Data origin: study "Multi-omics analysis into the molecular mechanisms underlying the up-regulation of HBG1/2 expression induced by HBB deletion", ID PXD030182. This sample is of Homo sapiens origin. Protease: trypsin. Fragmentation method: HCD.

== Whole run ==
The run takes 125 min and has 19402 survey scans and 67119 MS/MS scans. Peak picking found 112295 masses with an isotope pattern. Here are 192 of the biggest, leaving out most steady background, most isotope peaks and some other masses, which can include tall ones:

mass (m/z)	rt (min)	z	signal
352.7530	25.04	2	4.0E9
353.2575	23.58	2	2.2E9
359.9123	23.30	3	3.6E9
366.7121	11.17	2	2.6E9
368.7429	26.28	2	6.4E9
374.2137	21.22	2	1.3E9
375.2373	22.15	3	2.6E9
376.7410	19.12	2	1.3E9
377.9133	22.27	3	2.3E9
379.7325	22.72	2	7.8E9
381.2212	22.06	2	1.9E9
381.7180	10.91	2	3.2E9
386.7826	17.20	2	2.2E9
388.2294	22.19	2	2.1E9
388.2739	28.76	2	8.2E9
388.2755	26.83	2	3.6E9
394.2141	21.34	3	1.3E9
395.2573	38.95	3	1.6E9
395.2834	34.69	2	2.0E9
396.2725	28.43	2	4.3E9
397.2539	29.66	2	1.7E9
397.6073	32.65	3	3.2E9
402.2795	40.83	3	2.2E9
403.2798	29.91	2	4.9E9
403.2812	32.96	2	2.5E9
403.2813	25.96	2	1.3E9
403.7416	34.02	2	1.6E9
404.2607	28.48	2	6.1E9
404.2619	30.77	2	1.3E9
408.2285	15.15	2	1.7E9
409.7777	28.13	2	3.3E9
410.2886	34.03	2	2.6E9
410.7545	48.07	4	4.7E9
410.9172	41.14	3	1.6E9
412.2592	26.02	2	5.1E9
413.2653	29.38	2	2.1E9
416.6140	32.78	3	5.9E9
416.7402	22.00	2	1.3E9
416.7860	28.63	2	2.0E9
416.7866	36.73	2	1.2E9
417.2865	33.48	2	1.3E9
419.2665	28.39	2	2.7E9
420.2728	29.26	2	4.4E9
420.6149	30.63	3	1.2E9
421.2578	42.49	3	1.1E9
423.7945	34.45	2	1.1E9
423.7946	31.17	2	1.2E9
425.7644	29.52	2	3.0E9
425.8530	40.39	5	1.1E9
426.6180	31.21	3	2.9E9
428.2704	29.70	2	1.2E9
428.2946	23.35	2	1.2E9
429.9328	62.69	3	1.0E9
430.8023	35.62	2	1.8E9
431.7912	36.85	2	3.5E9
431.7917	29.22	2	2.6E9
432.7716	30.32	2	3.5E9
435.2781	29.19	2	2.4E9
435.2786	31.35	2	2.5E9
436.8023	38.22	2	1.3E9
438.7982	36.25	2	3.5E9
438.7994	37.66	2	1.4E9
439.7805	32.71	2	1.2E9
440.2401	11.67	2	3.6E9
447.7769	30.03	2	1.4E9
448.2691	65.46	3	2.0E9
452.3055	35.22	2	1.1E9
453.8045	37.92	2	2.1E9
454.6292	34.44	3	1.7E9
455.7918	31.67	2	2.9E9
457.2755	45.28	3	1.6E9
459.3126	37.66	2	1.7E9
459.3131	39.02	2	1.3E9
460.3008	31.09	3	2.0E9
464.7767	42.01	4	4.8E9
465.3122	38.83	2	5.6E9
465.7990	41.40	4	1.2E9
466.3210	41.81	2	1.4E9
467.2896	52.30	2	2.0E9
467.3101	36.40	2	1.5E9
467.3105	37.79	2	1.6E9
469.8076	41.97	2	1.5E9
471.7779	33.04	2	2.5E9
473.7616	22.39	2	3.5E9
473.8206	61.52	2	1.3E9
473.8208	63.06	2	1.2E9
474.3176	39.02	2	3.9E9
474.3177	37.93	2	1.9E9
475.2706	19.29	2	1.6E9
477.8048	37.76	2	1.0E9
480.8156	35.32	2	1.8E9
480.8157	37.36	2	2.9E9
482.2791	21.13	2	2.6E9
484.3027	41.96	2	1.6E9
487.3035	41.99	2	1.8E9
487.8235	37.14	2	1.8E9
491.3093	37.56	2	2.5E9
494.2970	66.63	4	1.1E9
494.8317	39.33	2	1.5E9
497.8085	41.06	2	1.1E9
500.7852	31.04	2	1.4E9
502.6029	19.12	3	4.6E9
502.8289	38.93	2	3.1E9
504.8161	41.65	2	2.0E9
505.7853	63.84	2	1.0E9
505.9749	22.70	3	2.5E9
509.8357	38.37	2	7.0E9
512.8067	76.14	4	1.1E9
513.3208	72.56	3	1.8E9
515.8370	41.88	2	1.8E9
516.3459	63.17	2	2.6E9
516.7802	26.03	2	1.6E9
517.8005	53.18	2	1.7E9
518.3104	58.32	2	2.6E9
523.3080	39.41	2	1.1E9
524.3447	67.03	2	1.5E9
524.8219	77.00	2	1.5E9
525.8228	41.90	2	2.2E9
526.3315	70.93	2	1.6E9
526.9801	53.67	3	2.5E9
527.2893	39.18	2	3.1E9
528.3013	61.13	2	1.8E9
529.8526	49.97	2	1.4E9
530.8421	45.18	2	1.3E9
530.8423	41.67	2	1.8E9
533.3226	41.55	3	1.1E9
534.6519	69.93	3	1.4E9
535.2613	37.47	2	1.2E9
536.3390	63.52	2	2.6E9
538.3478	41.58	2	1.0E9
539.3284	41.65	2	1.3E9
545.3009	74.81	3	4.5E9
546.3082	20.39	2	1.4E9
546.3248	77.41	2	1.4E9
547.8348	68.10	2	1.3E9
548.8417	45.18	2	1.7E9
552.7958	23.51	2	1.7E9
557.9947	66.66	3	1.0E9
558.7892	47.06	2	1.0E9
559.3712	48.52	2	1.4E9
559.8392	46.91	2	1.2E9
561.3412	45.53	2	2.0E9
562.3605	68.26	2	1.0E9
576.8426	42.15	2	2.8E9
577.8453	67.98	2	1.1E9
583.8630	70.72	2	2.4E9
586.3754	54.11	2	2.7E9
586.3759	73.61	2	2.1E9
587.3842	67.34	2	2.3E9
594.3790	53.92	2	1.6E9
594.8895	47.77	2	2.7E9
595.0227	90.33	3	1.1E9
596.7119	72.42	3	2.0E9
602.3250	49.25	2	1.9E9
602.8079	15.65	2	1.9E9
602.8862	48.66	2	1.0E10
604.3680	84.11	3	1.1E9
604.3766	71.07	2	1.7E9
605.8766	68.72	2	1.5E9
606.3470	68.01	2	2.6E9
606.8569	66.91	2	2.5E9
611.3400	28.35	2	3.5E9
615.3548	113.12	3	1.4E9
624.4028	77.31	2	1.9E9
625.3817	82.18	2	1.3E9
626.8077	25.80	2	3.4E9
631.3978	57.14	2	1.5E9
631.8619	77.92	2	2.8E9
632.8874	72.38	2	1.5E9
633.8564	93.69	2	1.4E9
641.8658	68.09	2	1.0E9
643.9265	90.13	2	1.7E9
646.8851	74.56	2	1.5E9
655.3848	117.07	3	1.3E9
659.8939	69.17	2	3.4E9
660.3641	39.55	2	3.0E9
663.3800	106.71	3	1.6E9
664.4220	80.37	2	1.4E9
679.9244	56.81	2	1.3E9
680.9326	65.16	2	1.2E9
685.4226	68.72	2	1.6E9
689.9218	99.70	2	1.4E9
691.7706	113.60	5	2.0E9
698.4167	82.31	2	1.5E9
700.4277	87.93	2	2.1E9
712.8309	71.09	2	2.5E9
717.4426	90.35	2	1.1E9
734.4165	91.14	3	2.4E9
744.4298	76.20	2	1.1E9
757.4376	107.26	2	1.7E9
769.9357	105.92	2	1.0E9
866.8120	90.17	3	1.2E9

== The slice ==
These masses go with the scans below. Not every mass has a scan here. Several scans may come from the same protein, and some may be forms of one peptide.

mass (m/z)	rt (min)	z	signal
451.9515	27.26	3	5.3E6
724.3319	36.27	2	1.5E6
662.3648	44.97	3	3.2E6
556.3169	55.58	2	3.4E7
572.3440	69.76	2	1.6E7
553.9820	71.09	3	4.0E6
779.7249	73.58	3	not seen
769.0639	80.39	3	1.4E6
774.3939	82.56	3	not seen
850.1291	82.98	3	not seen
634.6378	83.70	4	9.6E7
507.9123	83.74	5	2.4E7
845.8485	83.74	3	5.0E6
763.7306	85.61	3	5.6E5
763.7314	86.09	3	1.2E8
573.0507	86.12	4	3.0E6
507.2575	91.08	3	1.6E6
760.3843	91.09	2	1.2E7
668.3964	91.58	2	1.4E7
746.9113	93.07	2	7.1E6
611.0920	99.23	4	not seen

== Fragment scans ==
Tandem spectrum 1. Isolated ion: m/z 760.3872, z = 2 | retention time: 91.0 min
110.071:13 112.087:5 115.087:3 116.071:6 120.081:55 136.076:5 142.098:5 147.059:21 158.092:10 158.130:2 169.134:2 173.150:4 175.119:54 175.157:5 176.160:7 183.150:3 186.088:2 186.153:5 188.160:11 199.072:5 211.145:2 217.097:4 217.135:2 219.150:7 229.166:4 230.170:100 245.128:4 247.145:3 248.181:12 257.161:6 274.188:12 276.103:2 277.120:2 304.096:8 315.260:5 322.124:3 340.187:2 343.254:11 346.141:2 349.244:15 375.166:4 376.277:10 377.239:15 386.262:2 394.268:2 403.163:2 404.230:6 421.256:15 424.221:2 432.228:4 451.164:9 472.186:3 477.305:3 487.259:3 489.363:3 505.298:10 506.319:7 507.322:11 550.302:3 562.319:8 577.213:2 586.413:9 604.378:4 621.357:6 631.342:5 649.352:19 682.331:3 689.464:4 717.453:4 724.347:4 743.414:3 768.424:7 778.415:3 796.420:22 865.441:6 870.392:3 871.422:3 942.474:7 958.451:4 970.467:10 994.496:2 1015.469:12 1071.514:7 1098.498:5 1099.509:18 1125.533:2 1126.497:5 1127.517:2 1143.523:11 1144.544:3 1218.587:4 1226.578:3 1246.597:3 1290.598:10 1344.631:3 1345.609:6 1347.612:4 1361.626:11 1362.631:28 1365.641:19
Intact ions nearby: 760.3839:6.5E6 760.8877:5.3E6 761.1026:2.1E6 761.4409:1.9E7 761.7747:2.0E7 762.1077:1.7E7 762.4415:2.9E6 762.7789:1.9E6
Ions assigned: 175.119: y1, 274.188: y2, 421.256: y3, 550.302: y4, 724.347: y5, 871.422: y6, 958.451: y7, 1015.469: y8, 1143.523: y9, 377.239: b1, 505.298: b2, 562.319: b3, 649.352: b4, 796.420: b5, 970.467: b6, 1099.509: b7, 158.092: y1-NH3, 257.161: y2-NH3, 404.230: y3-NH3, 1126.497: y9-NH3, 631.342: b4-H2O, 778.415: b5-H2O, 349.244: a1, 477.305: a2, 621.357: a4, 768.424: a5, 942.474: a6, 1071.514: a7, 451.164: internal FC[+71.0371]E, 112.087: immonium R-NH3, 120.081: immonium F, 230.170: intact tag
Proposed peptide: [+229.1629]-FQGSFC[+71.0371]EFVR
Probability correct: 90%

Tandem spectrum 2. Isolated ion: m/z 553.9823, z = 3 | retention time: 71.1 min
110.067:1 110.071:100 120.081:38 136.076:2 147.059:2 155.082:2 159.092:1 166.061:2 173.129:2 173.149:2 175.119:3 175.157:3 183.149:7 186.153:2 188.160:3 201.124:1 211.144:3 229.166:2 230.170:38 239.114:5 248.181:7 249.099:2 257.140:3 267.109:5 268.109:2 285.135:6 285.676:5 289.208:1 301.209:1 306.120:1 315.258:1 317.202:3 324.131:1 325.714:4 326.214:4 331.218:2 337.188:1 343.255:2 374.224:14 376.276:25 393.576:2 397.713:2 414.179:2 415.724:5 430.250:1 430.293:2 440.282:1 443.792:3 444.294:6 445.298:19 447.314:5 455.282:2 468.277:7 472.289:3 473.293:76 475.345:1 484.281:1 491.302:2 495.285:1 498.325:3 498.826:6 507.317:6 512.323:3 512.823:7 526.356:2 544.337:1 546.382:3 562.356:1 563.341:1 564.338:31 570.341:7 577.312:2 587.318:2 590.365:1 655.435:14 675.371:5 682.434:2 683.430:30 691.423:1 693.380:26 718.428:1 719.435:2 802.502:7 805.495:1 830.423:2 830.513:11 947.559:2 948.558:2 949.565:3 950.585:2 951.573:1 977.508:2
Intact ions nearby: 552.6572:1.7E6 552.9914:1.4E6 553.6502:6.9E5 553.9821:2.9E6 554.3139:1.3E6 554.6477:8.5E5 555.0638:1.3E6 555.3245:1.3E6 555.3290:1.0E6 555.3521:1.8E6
Ions assigned: 376.276: y1, 507.317: y2, 564.338: y3, 693.380: y4, 415.724: y5 2+, 977.508: y6, 317.202: b1, 374.224: b2, 473.293: b3, 570.341: b4, 683.430: b5, 484.281: b7 2+, 577.312: b9 2+, 675.371: y4-H2O, 455.282: b3-H2O, 289.208: a1, 445.298: a3, 655.435: a5, 183.149: internal PI-CO, 211.144: internal PI, 239.114: internal HE-CO, 249.099: internal HE-H2O, 257.140: internal FH-CO, 267.109: internal HE, 285.135: internal FH, 306.120: internal HEG-H2O, 324.131: internal HEG, 414.179: internal FHE, 110.071: immonium H, 120.081: immonium F, 230.170: intact tag
Proposed peptide: (tmt)-SGVPIFHEGMK(tmt)
Probability correct: 99%

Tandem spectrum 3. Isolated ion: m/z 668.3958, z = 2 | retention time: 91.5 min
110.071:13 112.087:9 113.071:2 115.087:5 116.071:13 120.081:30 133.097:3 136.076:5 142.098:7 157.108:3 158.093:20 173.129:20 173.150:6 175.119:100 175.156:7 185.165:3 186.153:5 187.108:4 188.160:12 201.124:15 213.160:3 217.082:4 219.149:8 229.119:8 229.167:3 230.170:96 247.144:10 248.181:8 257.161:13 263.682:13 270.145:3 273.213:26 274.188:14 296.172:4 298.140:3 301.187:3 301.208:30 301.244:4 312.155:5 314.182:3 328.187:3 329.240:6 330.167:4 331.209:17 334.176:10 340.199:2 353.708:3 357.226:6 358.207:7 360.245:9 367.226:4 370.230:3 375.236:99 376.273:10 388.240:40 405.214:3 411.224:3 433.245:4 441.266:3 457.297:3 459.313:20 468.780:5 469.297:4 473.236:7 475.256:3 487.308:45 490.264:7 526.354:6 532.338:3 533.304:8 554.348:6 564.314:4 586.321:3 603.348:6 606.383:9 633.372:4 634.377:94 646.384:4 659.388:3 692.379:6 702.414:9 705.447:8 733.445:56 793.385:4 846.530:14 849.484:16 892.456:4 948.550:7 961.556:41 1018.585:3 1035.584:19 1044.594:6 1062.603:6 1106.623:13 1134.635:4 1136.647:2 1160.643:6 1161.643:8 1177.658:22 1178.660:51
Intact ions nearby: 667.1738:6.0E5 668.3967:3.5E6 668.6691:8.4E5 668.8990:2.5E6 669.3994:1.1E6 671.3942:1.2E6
Ions assigned: 175.119: y1, 274.188: y2, 375.236: y3, 490.264: y4, 603.348: y5, 702.414: y6, 849.484: y7, 948.550: y8, 1035.584: y9, 301.208: b1, 388.240: b2, 487.308: b3, 634.377: b4, 733.445: b5, 846.530: b6, 961.556: b7, 1062.603: b8, 157.108: y1-H2O, 158.093: y1-NH3, 257.161: y2-NH3, 357.226: y3-H2O, 358.207: y3-NH3, 473.236: y4-NH3, 586.321: y5-NH3, 370.230: b2-H2O, 469.297: b3-H2O, 1044.594: b8-H2O, 273.213: a1, 360.245: a2, 459.313: a3, 606.383: a4, 705.447: a5, 659.388: parent-H2O 2+, 173.129: internal TV-CO, 185.165: internal VL-CO, 187.108: internal SV, 201.124: internal TV, 213.160: internal VL, 217.082: internal DT, 219.149: internal VF-CO, 229.119: internal LD, 247.144: internal VF, 312.155: internal LDT-H2O, 328.187: internal VLD, 330.167: internal LDT, 334.176: internal SVF, 433.245: internal SVFV, 475.256: internal FVLD, 112.087: immonium R-NH3, 120.081: immonium F, 230.170: intact tag
Proposed peptide: (tmt)-ASVFVLDTVR
Probability correct: 99%

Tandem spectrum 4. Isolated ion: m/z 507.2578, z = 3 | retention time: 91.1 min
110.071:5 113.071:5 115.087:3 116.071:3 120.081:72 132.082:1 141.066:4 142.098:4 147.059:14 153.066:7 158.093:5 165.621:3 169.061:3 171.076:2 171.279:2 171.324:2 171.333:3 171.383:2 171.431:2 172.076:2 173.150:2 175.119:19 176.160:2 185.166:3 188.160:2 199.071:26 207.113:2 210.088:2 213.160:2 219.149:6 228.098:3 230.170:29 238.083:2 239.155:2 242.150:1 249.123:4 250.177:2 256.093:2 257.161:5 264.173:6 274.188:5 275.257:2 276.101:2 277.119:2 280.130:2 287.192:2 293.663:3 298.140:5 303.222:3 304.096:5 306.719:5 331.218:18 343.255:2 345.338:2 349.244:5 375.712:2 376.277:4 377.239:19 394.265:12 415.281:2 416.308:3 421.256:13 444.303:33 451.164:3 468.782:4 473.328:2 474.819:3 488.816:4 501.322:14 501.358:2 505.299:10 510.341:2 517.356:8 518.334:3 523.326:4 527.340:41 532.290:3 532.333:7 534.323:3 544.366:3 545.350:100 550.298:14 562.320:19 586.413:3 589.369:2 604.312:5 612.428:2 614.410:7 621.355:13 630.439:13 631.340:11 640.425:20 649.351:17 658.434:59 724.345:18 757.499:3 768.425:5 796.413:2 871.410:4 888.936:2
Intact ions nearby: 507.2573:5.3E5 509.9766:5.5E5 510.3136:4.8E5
Same neutral mass as scan 1, in a different charge state and at about the same time. Recurring here: that scan's b4, b5, y1, y2, y3, y4, y5 and y6.
Ions assigned: 175.119: y1, 274.188: y2, 421.256: y3, 550.298: y4, 724.345: y5, 871.410: y6, 377.239: b1, 505.299: b2, 562.320: b3, 649.351: b4, 796.413: b5, 158.093: y1-NH3, 257.161: y2-NH3, 532.290: y4-H2O, 631.340: b4-H2O, 349.244: a1, 534.323: a3, 621.355: a4, 768.425: a5, 451.164: internal FC[+71.0371]E, 120.081: immonium F, 230.170: intact tag
Proposed peptide: [+229.1629]-FQGSFC[+71.0371]EFVR
Probability correct: 90%

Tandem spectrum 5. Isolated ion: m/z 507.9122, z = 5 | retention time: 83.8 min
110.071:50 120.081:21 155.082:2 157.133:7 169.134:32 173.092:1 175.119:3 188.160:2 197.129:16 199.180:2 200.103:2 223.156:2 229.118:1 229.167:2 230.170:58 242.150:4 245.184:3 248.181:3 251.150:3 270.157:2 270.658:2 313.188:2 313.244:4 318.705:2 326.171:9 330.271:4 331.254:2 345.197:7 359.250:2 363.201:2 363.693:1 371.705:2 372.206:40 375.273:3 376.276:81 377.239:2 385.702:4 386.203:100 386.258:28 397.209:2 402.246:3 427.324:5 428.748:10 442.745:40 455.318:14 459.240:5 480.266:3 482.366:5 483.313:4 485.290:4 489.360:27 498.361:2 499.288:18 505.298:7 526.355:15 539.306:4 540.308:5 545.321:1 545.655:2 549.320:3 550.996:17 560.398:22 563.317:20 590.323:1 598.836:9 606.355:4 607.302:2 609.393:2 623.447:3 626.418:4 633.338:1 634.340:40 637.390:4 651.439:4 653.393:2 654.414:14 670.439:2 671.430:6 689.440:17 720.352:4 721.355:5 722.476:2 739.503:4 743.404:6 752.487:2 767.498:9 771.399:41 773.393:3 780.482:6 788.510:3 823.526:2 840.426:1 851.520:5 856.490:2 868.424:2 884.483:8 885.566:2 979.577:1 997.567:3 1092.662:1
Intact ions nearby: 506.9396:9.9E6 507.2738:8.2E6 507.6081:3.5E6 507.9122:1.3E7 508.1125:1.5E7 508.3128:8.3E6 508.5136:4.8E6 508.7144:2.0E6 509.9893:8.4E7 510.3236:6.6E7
Ions assigned: 376.276: y1, 489.360: y2, 245.184: y2 2+, 560.398: y3, 689.440: y4, 788.510: y5, 885.566: y6, 670.439: y8 2+, 377.239: b1, 505.298: b2, 634.340: b3, 771.399: b4, 386.203: b4 2+, 884.483: b5, 442.745: b5 2+, 997.567: b6, 499.288: b6 2+, 563.317: b7 2+, 598.836: b8 2+, 550.996: b10 3+, 359.250: y1-NH3, 671.430: y4-H2O, 590.323: b8-NH3 2+, 743.404: a4, 856.490: a5, 169.134: internal PV-CO, 197.129: internal PV, 200.103: internal QA, 223.156: internal HI-CO, 229.118: internal VE, 242.150: internal IQ, 251.150: internal HI, 313.188: internal IQA, 326.171: internal PVE, 397.209: internal PVEA, 427.324: internal PK(tmt)-CO, 455.318: internal PK(tmt), 526.355: internal APK(tmt), 651.439: internal PK(tmt)PV, 654.414: internal QAPK(tmt), 780.482: internal PK(tmt)PVE, 851.520: internal PK(tmt)PVEA, 110.071: immonium H, 120.081: immonium F, 230.170: intact tag
Proposed peptide: (tmt)-FQEHIIQAPK(tmt)PVEAIK(tmt)
Probability correct: 99%

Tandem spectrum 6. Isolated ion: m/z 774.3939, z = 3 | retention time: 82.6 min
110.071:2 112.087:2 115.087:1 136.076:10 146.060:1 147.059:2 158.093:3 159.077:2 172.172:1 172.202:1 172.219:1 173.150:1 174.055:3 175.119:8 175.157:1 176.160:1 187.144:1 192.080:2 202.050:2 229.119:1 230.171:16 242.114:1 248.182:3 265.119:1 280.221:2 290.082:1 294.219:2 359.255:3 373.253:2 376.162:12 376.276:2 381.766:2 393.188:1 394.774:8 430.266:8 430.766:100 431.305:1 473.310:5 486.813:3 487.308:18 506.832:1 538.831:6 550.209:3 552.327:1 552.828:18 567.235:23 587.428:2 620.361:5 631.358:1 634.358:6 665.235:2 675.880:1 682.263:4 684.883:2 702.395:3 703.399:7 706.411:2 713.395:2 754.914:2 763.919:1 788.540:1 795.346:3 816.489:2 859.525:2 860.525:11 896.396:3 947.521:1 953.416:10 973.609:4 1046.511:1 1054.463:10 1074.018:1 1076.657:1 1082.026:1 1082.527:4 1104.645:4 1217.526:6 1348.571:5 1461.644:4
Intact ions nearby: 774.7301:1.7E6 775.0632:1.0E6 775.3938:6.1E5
Ions assigned: 175.119: y1, 393.188: y2, 567.235: y3, 682.263: y4, 795.346: y5, 896.396: y6, 953.416: y7, 1054.463: y8, 1217.526: y9, 1348.571: y10, 1461.644: y11, 587.428: b1, 294.219: b1 2+, 373.253: b3 2+, 860.525: b4, 430.766: b4 2+, 973.609: b5, 487.308: b5 2+, 1104.645: b6, 552.828: b6 2+, 634.358: b7 2+, 684.883: b8 2+, 713.395: b9 2+, 763.919: b10 2+, 158.093: y1-NH3, 376.162: y2-NH3, 550.209: y3-NH3, 665.235: y4-NH3, 675.880: b8-H2O 2+, 754.914: b10-H2O 2+, 1076.657: a6, 159.077: internal GT, 229.119: internal DI, 265.119: internal YT, 290.082: internal DC[+71.0371], 112.087: immonium R-NH3, 136.076: immonium Y, 230.171: intact tag
Proposed peptide: [+229.1629]-K[+229.1629]GTDIMYTGTLDC[+71.0371]W[+31.9898]R
Probability correct: 40%
Alternative assignments: anything else (prob. 60%)

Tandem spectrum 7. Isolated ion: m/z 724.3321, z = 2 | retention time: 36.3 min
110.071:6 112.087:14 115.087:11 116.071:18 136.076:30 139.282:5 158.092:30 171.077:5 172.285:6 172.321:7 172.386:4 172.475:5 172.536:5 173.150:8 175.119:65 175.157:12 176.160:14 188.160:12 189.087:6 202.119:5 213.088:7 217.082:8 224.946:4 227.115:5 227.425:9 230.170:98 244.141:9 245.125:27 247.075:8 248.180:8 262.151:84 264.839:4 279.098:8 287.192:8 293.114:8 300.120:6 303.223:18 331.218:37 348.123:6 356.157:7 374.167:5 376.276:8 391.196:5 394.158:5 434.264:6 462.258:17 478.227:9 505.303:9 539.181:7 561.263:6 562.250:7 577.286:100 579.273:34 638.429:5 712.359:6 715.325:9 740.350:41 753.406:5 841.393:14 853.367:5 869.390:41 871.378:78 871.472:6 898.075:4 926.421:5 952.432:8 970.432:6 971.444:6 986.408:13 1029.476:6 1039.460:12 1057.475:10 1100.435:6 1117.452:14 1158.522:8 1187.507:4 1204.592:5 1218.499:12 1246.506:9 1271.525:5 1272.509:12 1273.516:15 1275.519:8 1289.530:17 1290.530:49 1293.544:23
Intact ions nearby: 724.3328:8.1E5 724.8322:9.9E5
Ions assigned: 175.119: y1, 262.151: y2, 391.196: y3, 478.227: y4, 579.273: y5, 871.378: y7, 986.408: y8, 1117.452: y9, 331.218: b1, 462.258: b2, 577.286: b3, 740.350: b4, 869.390: b5, 970.432: b6, 1057.475: b7, 158.092: y1-NH3, 244.141: y2-H2O, 245.125: y2-NH3, 374.167: y3-NH3, 561.263: y5-H2O, 562.250: y5-NH3, 853.367: y7-H2O, 952.432: b6-H2O, 1039.460: b7-H2O, 303.223: a1, 434.264: a2, 712.359: a4, 841.393: a5, 1029.476: a7, 715.325: parent-H2O 2+, 171.077: internal TS-H2O, 189.087: internal TS, 217.082: internal SE, 247.075: internal MD, 279.098: internal DY, 293.114: internal YE, 394.158: internal YET, 539.181: internal MDYE, 112.087: immonium R-NH3, 136.076: immonium Y, 230.170: intact tag, 971.444: b6 iso1
Proposed peptide: (tmt)-TMDYETSESR
Probability correct: 99%

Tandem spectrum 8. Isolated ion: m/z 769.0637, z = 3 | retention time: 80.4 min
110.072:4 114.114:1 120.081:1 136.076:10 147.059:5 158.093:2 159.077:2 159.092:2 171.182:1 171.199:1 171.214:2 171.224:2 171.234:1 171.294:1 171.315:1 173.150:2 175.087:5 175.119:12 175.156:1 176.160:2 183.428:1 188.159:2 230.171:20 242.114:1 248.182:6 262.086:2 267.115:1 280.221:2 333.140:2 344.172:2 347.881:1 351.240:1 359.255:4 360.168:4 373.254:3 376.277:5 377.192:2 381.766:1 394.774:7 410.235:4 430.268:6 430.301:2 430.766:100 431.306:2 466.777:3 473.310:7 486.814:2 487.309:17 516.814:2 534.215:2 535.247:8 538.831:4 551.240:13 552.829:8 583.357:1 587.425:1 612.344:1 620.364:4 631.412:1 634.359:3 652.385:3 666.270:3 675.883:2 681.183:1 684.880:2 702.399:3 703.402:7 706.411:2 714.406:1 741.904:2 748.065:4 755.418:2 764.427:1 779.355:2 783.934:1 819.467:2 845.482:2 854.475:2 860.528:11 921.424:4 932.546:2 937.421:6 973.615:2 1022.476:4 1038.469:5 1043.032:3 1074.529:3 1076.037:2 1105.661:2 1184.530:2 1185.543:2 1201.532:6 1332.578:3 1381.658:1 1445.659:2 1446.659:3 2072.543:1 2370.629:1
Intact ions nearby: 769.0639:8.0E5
Ions assigned: 175.119: y1, 377.192: y2, 551.240: y3, 666.270: y4, 779.355: y5, 937.421: y7, 1038.469: y8, 1201.532: y9, 1332.578: y10, 1445.659: y11, 587.425: b1, 373.254: b3 2+, 860.528: b4, 430.766: b4 2+, 973.615: b5, 487.309: b5 2+, 552.829: b6 2+, 634.359: b7 2+, 684.880: b8 2+, 158.093: y1-NH3, 360.168: y2-NH3, 534.215: y3-NH3, 675.883: b8-H2O 2+, 159.077: internal GT, 136.076: immonium Y, 159.092: immonium W, 230.171: intact tag, 1446.659: y11 iso1
Proposed peptide: [+229.1629]-K[+229.1629]GTDIMYTGTLDC[+71.0371]W[+15.9949]R
Probability correct: 90%

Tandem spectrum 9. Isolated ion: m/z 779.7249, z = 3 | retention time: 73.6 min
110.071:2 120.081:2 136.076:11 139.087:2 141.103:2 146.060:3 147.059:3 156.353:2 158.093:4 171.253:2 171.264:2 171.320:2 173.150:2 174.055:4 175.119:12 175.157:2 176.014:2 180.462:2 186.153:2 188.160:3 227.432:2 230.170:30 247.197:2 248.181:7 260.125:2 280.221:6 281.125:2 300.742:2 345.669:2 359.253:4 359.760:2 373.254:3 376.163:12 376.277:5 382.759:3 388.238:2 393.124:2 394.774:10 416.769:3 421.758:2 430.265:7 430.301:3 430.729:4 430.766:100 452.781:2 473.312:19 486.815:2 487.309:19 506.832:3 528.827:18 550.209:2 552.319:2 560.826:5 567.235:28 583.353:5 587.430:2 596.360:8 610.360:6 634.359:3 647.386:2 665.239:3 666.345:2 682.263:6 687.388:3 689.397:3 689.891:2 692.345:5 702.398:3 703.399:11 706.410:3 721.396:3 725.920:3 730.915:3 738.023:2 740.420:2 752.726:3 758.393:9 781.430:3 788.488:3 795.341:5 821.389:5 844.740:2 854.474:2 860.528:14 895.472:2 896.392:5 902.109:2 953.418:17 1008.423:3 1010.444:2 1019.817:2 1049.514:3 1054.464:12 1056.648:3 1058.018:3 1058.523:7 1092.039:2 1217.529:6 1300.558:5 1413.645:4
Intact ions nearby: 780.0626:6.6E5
Ions assigned: 175.119: y1, 567.235: y3, 682.263: y4, 795.341: y5, 896.392: y6, 953.418: y7, 1054.464: y8, 1217.529: y9, 587.430: b1, 373.254: b3 2+, 860.528: b4, 430.766: b4 2+, 487.309: b5 2+, 560.826: b6 2+, 721.396: b9 2+, 158.093: y1-NH3, 376.163: y2-NH3, 550.209: y3-NH3, 665.239: y4-NH3, 1300.558: y10-CH4SO, 1413.645: y11-CH4SO, 421.758: b4-H2O 2+, 1056.648: b6-CH4SO, 552.319: b6-NH3 2+, 758.393: parent-CH4SO 3+, 260.125: internal TGT, 393.124: internal C[+71.0371]W[+31.9898], 136.076: immonium Y, 230.170: intact tag
Proposed peptide: [+229.1629]-K[+229.1629]GTDIM[+15.9949]YTGTLDC[+71.0371]W[+31.9898]R
Probability correct: 40%
Alternative assignments: anything else (prob. 60%)

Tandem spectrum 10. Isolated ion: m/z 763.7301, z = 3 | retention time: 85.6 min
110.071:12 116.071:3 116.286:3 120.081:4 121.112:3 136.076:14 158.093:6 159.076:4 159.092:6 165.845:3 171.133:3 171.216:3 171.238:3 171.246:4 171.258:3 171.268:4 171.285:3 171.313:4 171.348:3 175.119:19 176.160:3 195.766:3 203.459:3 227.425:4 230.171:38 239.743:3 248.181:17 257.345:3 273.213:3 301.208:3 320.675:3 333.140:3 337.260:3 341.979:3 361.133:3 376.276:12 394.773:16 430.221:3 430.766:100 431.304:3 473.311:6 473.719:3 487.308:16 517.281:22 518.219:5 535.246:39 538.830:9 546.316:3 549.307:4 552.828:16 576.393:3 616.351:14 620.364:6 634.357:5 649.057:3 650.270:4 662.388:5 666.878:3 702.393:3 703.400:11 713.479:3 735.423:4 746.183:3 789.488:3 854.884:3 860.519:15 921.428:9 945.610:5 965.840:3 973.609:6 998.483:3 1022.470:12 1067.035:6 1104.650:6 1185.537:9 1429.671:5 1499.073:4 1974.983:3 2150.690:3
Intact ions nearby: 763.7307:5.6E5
Relative to scan 8, this peptide measures about 16.00 Da lighter. Shared peaks include scan 8's b4, b4 2+, b5, b5 2+, b6 2+, b7 2+ and y1. Shifted by that mass: scan 8's y3 to 535.246, y4 to 650.270, y7 to 921.428, y8 to 1022.470, y9 to 1185.537.
Ions assigned: 175.119: y1, 535.246: y3, 650.270: y4, 921.428: y7, 1022.470: y8, 1185.537: y9, 1429.671: y11, 860.519: b4, 430.766: b4 2+, 973.609: b5, 487.308: b5 2+, 1104.650: b6, 552.828: b6 2+, 634.357: b7 2+, 158.093: y1-NH3, 518.219: y3-NH3, 945.610: a5, 159.076: internal GT, 333.140: internal C[+71.0371]W-CO, 361.133: internal C[+71.0371]W, 136.076: immonium Y, 159.092: immonium W, 230.171: intact tag
Proposed peptide: [+229.1629]-K[+229.1629]GTDIMYTGTLDC[+71.0371]WR
Probability correct: 90%

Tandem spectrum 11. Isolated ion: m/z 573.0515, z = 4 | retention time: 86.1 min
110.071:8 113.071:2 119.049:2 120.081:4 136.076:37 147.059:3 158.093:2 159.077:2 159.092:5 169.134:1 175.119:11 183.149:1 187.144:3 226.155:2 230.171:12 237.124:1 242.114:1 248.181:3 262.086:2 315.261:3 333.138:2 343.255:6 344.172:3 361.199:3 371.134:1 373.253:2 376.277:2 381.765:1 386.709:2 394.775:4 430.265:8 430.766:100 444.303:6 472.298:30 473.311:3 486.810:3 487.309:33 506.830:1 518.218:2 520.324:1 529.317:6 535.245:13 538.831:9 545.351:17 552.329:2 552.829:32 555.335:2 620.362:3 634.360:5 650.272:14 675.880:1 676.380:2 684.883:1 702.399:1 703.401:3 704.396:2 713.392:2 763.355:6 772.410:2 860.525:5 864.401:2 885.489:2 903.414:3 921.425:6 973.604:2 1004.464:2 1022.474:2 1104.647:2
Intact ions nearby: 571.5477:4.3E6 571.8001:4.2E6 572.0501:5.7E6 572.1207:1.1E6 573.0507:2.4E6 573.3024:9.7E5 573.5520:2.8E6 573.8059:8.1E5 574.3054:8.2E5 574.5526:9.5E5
Same neutral mass as scan 10, at another charge and at about the same time. The peaks in common include that scan's b6, b6 2+, b7 2+, y1, y3, y4, y7 and y8.
Ions assigned: 175.119: y1, 361.199: y2, 535.245: y3, 650.272: y4, 763.355: y5, 864.401: y6, 921.425: y7, 1022.474: y8, 373.253: b3 2+, 860.525: b4, 430.766: b4 2+, 973.604: b5, 487.309: b5 2+, 1104.647: b6, 552.829: b6 2+, 634.360: b7 2+, 684.883: b8 2+, 713.392: b9 2+, 158.093: y1-NH3, 344.172: y2-NH3, 518.218: y3-NH3, 903.414: y7-H2O, 1004.464: y8-H2O, 675.880: b8-H2O 2+, 704.396: b9-H2O 2+, 159.077: internal GT, 136.076: immonium Y, 159.092: immonium W, 230.171: intact tag, 676.380: b8-H2O 2+ iso1
Proposed peptide: [+229.1629]-K[+229.1629]GTDIMYTGTLDC[+71.0371]WR
Probability correct: 90%

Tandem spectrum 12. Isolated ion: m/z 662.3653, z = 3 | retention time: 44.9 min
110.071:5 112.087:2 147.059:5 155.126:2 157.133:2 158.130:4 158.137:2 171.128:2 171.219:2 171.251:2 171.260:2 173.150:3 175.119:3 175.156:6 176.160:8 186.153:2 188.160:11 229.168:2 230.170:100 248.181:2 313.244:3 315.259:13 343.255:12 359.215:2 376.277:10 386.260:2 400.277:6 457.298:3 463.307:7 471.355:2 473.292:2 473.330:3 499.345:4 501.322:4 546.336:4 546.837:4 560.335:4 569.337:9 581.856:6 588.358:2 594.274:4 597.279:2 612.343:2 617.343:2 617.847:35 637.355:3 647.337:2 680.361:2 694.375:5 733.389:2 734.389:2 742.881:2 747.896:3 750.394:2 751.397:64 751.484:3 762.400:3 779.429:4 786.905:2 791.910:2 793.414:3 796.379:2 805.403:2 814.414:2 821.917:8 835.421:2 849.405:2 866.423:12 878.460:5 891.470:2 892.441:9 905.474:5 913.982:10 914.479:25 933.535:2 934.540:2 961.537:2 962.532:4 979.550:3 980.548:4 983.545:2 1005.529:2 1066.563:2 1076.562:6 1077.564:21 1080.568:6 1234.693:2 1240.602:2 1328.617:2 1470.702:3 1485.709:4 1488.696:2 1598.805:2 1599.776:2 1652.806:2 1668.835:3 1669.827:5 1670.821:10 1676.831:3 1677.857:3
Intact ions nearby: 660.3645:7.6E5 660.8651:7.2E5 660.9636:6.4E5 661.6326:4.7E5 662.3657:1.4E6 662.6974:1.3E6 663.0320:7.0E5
Ions assigned: 376.277: y1, 463.307: y2, 637.355: y3, 694.375: y4, 751.397: y5, 866.423: y6, 612.343: y7 2+, 742.881: y9 2+, 793.414: y10 2+, 821.917: y11 2+, 343.255: b1, 400.277: b2, 501.322: b3, 588.358: b4, 762.400: b5, 560.335: b6 2+, 1234.693: b7, 617.847: b7 2+, 805.403: b11 2+, 733.389: y5-H2O, 849.405: y6-NH3, 315.259: a1, 473.330: a3, 647.337: internal C[+71.0371]K[+229.1629]N[+0.9840], 230.170: intact tag
Proposed peptide: [+229.1629]-IGTSC[+71.0371]K[+229.1629]N[+0.9840]GGC[+71.0371]SK[+229.1629]
Probability correct: 90%

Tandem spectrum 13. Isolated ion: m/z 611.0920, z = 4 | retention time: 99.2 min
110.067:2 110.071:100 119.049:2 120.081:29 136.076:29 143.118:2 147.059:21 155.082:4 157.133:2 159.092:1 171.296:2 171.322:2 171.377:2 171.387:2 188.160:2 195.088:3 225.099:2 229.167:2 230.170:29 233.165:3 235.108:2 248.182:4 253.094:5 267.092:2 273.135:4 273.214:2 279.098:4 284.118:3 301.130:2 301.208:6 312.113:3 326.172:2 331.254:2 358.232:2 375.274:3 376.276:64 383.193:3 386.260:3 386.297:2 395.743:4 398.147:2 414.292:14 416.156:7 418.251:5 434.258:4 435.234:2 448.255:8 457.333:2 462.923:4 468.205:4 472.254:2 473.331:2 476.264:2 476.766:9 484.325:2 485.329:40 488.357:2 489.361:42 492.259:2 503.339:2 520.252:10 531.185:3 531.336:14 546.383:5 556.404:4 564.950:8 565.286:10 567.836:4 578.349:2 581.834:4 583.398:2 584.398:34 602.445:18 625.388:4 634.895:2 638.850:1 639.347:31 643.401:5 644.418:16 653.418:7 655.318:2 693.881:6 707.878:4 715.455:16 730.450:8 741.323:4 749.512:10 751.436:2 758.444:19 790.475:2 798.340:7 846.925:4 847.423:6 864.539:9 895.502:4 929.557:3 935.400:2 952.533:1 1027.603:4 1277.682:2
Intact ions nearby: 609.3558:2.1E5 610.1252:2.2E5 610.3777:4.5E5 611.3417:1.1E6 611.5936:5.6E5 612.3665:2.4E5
Ions assigned: 376.276: y1, 489.361: y2, 602.445: y3, 749.512: y4, 864.539: y5, 1027.603: y6, 301.208: b1, 414.292: b2, 485.329: b3, 584.398: b4, 758.444: b5, 895.502: b6, 448.255: b6 2+, 952.533: b7, 476.766: b7 2+, 581.834: b9 2+, 1277.682: b10, 639.347: b10 2+, 707.878: b11 2+, 472.254: b11 3+, 846.925: b13 2+, 564.950: b13 3+, 273.214: a1, 386.297: a2, 457.333: a3, 556.404: a4, 730.450: a5, 155.082: internal GP, 195.088: internal HG, 225.099: internal DH-CO, 253.094: internal DH, 273.135: internal HY-CO, 279.098: internal YD, 284.118: internal C[+71.0371]H-CO, 301.130: internal HY, 312.113: internal C[+71.0371]H, 326.172: internal PLD, 383.193: internal GPLD, 416.156: internal DHY, 468.205: internal VC[+71.0371]HG, 531.185: internal DHYD, 741.323: internal PLDHYD, 110.071: immonium H, 120.081: immonium F, 136.076: immonium Y, 230.170: intact tag, 565.286: b13 3+ iso1, 847.423: b13 2+ iso1
Proposed peptide: [+229.1629]-ALAVC[+71.0371]HGPLDHYDFLIK[+229.1629]
Probability correct: 90%

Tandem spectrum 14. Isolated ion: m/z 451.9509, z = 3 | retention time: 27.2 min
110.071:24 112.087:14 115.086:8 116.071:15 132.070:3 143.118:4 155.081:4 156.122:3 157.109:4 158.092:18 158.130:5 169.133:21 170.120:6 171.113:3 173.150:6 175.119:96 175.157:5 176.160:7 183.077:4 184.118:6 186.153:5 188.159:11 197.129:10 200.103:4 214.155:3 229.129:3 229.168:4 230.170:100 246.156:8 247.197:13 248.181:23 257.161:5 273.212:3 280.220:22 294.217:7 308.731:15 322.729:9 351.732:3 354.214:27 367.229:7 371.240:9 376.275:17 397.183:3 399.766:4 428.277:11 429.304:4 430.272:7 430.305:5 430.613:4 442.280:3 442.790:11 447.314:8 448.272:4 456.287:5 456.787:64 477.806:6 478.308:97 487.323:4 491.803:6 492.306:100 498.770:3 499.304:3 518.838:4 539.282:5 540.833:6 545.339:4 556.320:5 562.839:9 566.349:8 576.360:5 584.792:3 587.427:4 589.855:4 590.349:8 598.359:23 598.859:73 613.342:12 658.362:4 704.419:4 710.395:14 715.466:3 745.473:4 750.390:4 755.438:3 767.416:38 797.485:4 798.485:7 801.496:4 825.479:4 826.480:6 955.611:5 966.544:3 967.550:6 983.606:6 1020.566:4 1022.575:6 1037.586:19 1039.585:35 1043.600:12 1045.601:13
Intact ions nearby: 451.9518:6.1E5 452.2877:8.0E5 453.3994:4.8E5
Ions assigned: 175.119: y1, 371.240: y3, 442.280: y4, 499.304: y5, 556.320: y6, 613.342: y7, 710.395: y8, 767.416: y9, 587.427: b1, 294.217: b1 2+, 322.729: b2 2+, 399.766: b4 2+, 428.277: b5 2+, 456.787: b6 2+, 983.606: b7, 492.306: b7 2+, 540.833: b8 2+, 157.109: y1-H2O, 158.092: y1-NH3, 257.161: y2-NH3, 354.214: y3-NH3, 750.390: y9-NH3, 448.272: b6-NH3 2+, 955.611: a7, 112.087: immonium R-NH3, 230.170: intact tag
Proposed peptide: (tmt)-K(tmt)GPGGGAPVR
Probability correct: 99%

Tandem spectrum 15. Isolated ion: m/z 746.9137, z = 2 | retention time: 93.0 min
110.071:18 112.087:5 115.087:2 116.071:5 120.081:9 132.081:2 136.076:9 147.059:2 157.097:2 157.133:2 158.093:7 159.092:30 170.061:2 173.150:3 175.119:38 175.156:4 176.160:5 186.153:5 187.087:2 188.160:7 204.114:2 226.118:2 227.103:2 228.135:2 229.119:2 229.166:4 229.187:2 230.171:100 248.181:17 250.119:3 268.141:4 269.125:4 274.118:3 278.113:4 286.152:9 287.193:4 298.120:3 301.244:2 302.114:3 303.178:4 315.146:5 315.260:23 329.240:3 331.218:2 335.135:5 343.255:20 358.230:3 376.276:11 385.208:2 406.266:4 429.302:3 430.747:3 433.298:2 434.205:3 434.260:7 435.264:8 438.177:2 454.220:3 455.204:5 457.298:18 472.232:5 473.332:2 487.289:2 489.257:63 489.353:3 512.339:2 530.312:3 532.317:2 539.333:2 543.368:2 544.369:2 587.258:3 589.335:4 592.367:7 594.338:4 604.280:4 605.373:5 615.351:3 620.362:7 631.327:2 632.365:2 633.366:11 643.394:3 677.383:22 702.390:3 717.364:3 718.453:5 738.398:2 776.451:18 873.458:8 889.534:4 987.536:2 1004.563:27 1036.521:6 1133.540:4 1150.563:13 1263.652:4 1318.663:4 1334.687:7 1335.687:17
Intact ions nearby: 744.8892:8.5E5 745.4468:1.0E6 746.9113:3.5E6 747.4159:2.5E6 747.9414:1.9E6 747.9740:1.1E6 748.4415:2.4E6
Ions assigned: 175.119: y1, 303.178: y2, 489.257: y3, 604.280: y4, 717.364: y5, 873.458: y7, 1036.521: y8, 1150.563: y9, 343.255: b1, 457.298: b2, 620.362: b3, 677.383: b4, 776.451: b5, 889.534: b6, 1004.563: b7, 158.093: y1-NH3, 286.152: y2-NH3, 472.232: y3-NH3, 587.258: y4-NH3, 1133.540: y9-NH3, 987.536: b7-NH3, 315.260: a1, 429.302: a2, 592.367: a3, 738.398: parent-NH3 2+, 157.097: internal GV, 229.119: internal LD, 250.119: internal NY-CO, 274.118: internal DW-CO, 278.113: internal NY, 302.114: internal DW, 315.146: internal WQ, 335.135: internal NYG, 385.208: internal GVLD, 434.205: internal NYGV, 112.087: immonium R-NH3, 136.076: immonium Y, 159.092: immonium W, 230.171: intact tag
Proposed peptide: (tmt)-INYGVLDWQR
Probability correct: 99%

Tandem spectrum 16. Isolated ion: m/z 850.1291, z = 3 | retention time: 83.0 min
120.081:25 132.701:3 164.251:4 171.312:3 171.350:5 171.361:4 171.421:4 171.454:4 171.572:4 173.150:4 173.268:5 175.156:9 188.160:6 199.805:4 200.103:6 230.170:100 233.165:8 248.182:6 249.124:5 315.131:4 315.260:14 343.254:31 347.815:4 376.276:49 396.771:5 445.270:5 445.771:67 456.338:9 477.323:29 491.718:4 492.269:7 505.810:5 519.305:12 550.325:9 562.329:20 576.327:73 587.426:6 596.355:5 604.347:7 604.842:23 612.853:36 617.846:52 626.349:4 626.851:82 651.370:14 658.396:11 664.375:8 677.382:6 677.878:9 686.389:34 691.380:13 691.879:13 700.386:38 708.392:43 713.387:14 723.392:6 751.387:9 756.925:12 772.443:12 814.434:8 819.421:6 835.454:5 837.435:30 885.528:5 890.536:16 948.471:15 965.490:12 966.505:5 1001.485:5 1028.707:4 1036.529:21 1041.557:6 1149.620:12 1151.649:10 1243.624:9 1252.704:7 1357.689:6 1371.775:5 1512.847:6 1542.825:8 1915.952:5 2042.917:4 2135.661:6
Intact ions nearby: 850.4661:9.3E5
Ions assigned: 376.276: y1, 477.323: y2, 651.370: y3, 708.392: y4, 837.435: y5, 965.490: y6, 1036.529: y7, 1149.620: y8, 587.426: b1, 890.536: b4, 445.771: b4 2+, 519.305: b5 2+, 1151.649: b6, 576.327: b6 2+, 1252.704: b7, 626.851: b7 2+, 700.386: b8 2+, 1512.847: b9, 756.925: b9 2+, 819.421: y5-H2O, 948.471: y6-NH3, 617.846: b7-H2O 2+, 691.380: b8-H2O 2+, 200.103: internal AQ, 249.124: internal TF, 315.131: internal QEG, 120.081: immonium F, 230.170: intact tag, 691.879: b8-H2O 2+ iso1
Proposed peptide: [+229.1629]-K[+229.1629]TSDFNTFLAQEGC[+71.0371]TK[+229.1629]
Probability correct: 90%

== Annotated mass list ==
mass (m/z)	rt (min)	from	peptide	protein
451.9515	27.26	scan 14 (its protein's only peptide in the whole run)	(tmt)-K(tmt)GPGGGAPVR	WDTC1 (rests on one peptide)
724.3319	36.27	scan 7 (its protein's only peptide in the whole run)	(tmt)-TMDYETSESR	DAAM1 (rests on one peptide)
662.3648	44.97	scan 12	[+229.1629]-IGTSC[+71.0371]K[+229.1629]N[+0.9840]GGC[+71.0371]SK[+229.1629]	CHORDC1
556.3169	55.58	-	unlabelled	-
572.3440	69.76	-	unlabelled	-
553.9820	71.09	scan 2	(tmt)-SGVPIFHEGMK(tmt)	CHORDC1
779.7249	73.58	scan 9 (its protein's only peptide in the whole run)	[+229.1629]-K[+229.1629]GTDIM[+15.9949]YTGTLDC[+71.0371]W[+31.9898]R (only a guess)	SLC25A5, if the peptide is right (rests on one peptide)
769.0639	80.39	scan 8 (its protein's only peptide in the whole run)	[+229.1629]-K[+229.1629]GTDIMYTGTLDC[+71.0371]W[+15.9949]R	SLC25A5 (rests on one peptide)
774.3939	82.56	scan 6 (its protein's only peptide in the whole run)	[+229.1629]-K[+229.1629]GTDIMYTGTLDC[+71.0371]W[+31.9898]R (only a guess)	SLC25A5, if the peptide is right (rests on one peptide)
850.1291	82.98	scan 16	[+229.1629]-K[+229.1629]TSDFNTFLAQEGC[+71.0371]TK[+229.1629]	CHORDC1
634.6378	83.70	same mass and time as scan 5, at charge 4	(tmt)-FQEHIIQAPK(tmt)PVEAIK(tmt)	CHORDC1
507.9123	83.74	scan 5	(tmt)-FQEHIIQAPK(tmt)PVEAIK(tmt)	CHORDC1
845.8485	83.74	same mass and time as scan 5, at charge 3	(tmt)-FQEHIIQAPK(tmt)PVEAIK(tmt)	CHORDC1
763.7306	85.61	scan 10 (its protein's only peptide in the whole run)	[+229.1629]-K[+229.1629]GTDIMYTGTLDC[+71.0371]WR	SLC25A5 (rests on one peptide)
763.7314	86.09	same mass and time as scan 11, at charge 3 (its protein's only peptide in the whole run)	[+229.1629]-K[+229.1629]GTDIMYTGTLDC[+71.0371]WR	SLC25A5 (rests on one peptide)
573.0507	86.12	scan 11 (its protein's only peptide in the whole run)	[+229.1629]-K[+229.1629]GTDIMYTGTLDC[+71.0371]WR	SLC25A5 (rests on one peptide)
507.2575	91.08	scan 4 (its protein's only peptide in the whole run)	[+229.1629]-FQGSFC[+71.0371]EFVR	STAG3 (rests on one peptide)
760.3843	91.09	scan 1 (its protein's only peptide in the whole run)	[+229.1629]-FQGSFC[+71.0371]EFVR	STAG3 (rests on one peptide)
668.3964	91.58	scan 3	(tmt)-ASVFVLDTVR	POLE
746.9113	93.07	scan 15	(tmt)-INYGVLDWQR	POLE
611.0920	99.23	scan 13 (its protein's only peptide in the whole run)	[+229.1629]-ALAVC[+71.0371]HGPLDHYDFLIK[+229.1629]	AFG1L (rests on one peptide)

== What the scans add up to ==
- Scans 2, 5, 12 and 16: 4 peptides of Cysteine and histidine-rich domain-containing protein 1 (CHORDC1, Q9UHD1). These scans cover residues 92-107, 153-164, 180-190 and 198-213 of its 332 residues.
- Scans 3 and 15: 2 peptides of DNA polymerase epsilon catalytic subunit A (POLE, Q07864). These scans cover residues 1510-1519 and 1617-1626 of its 2286 residues.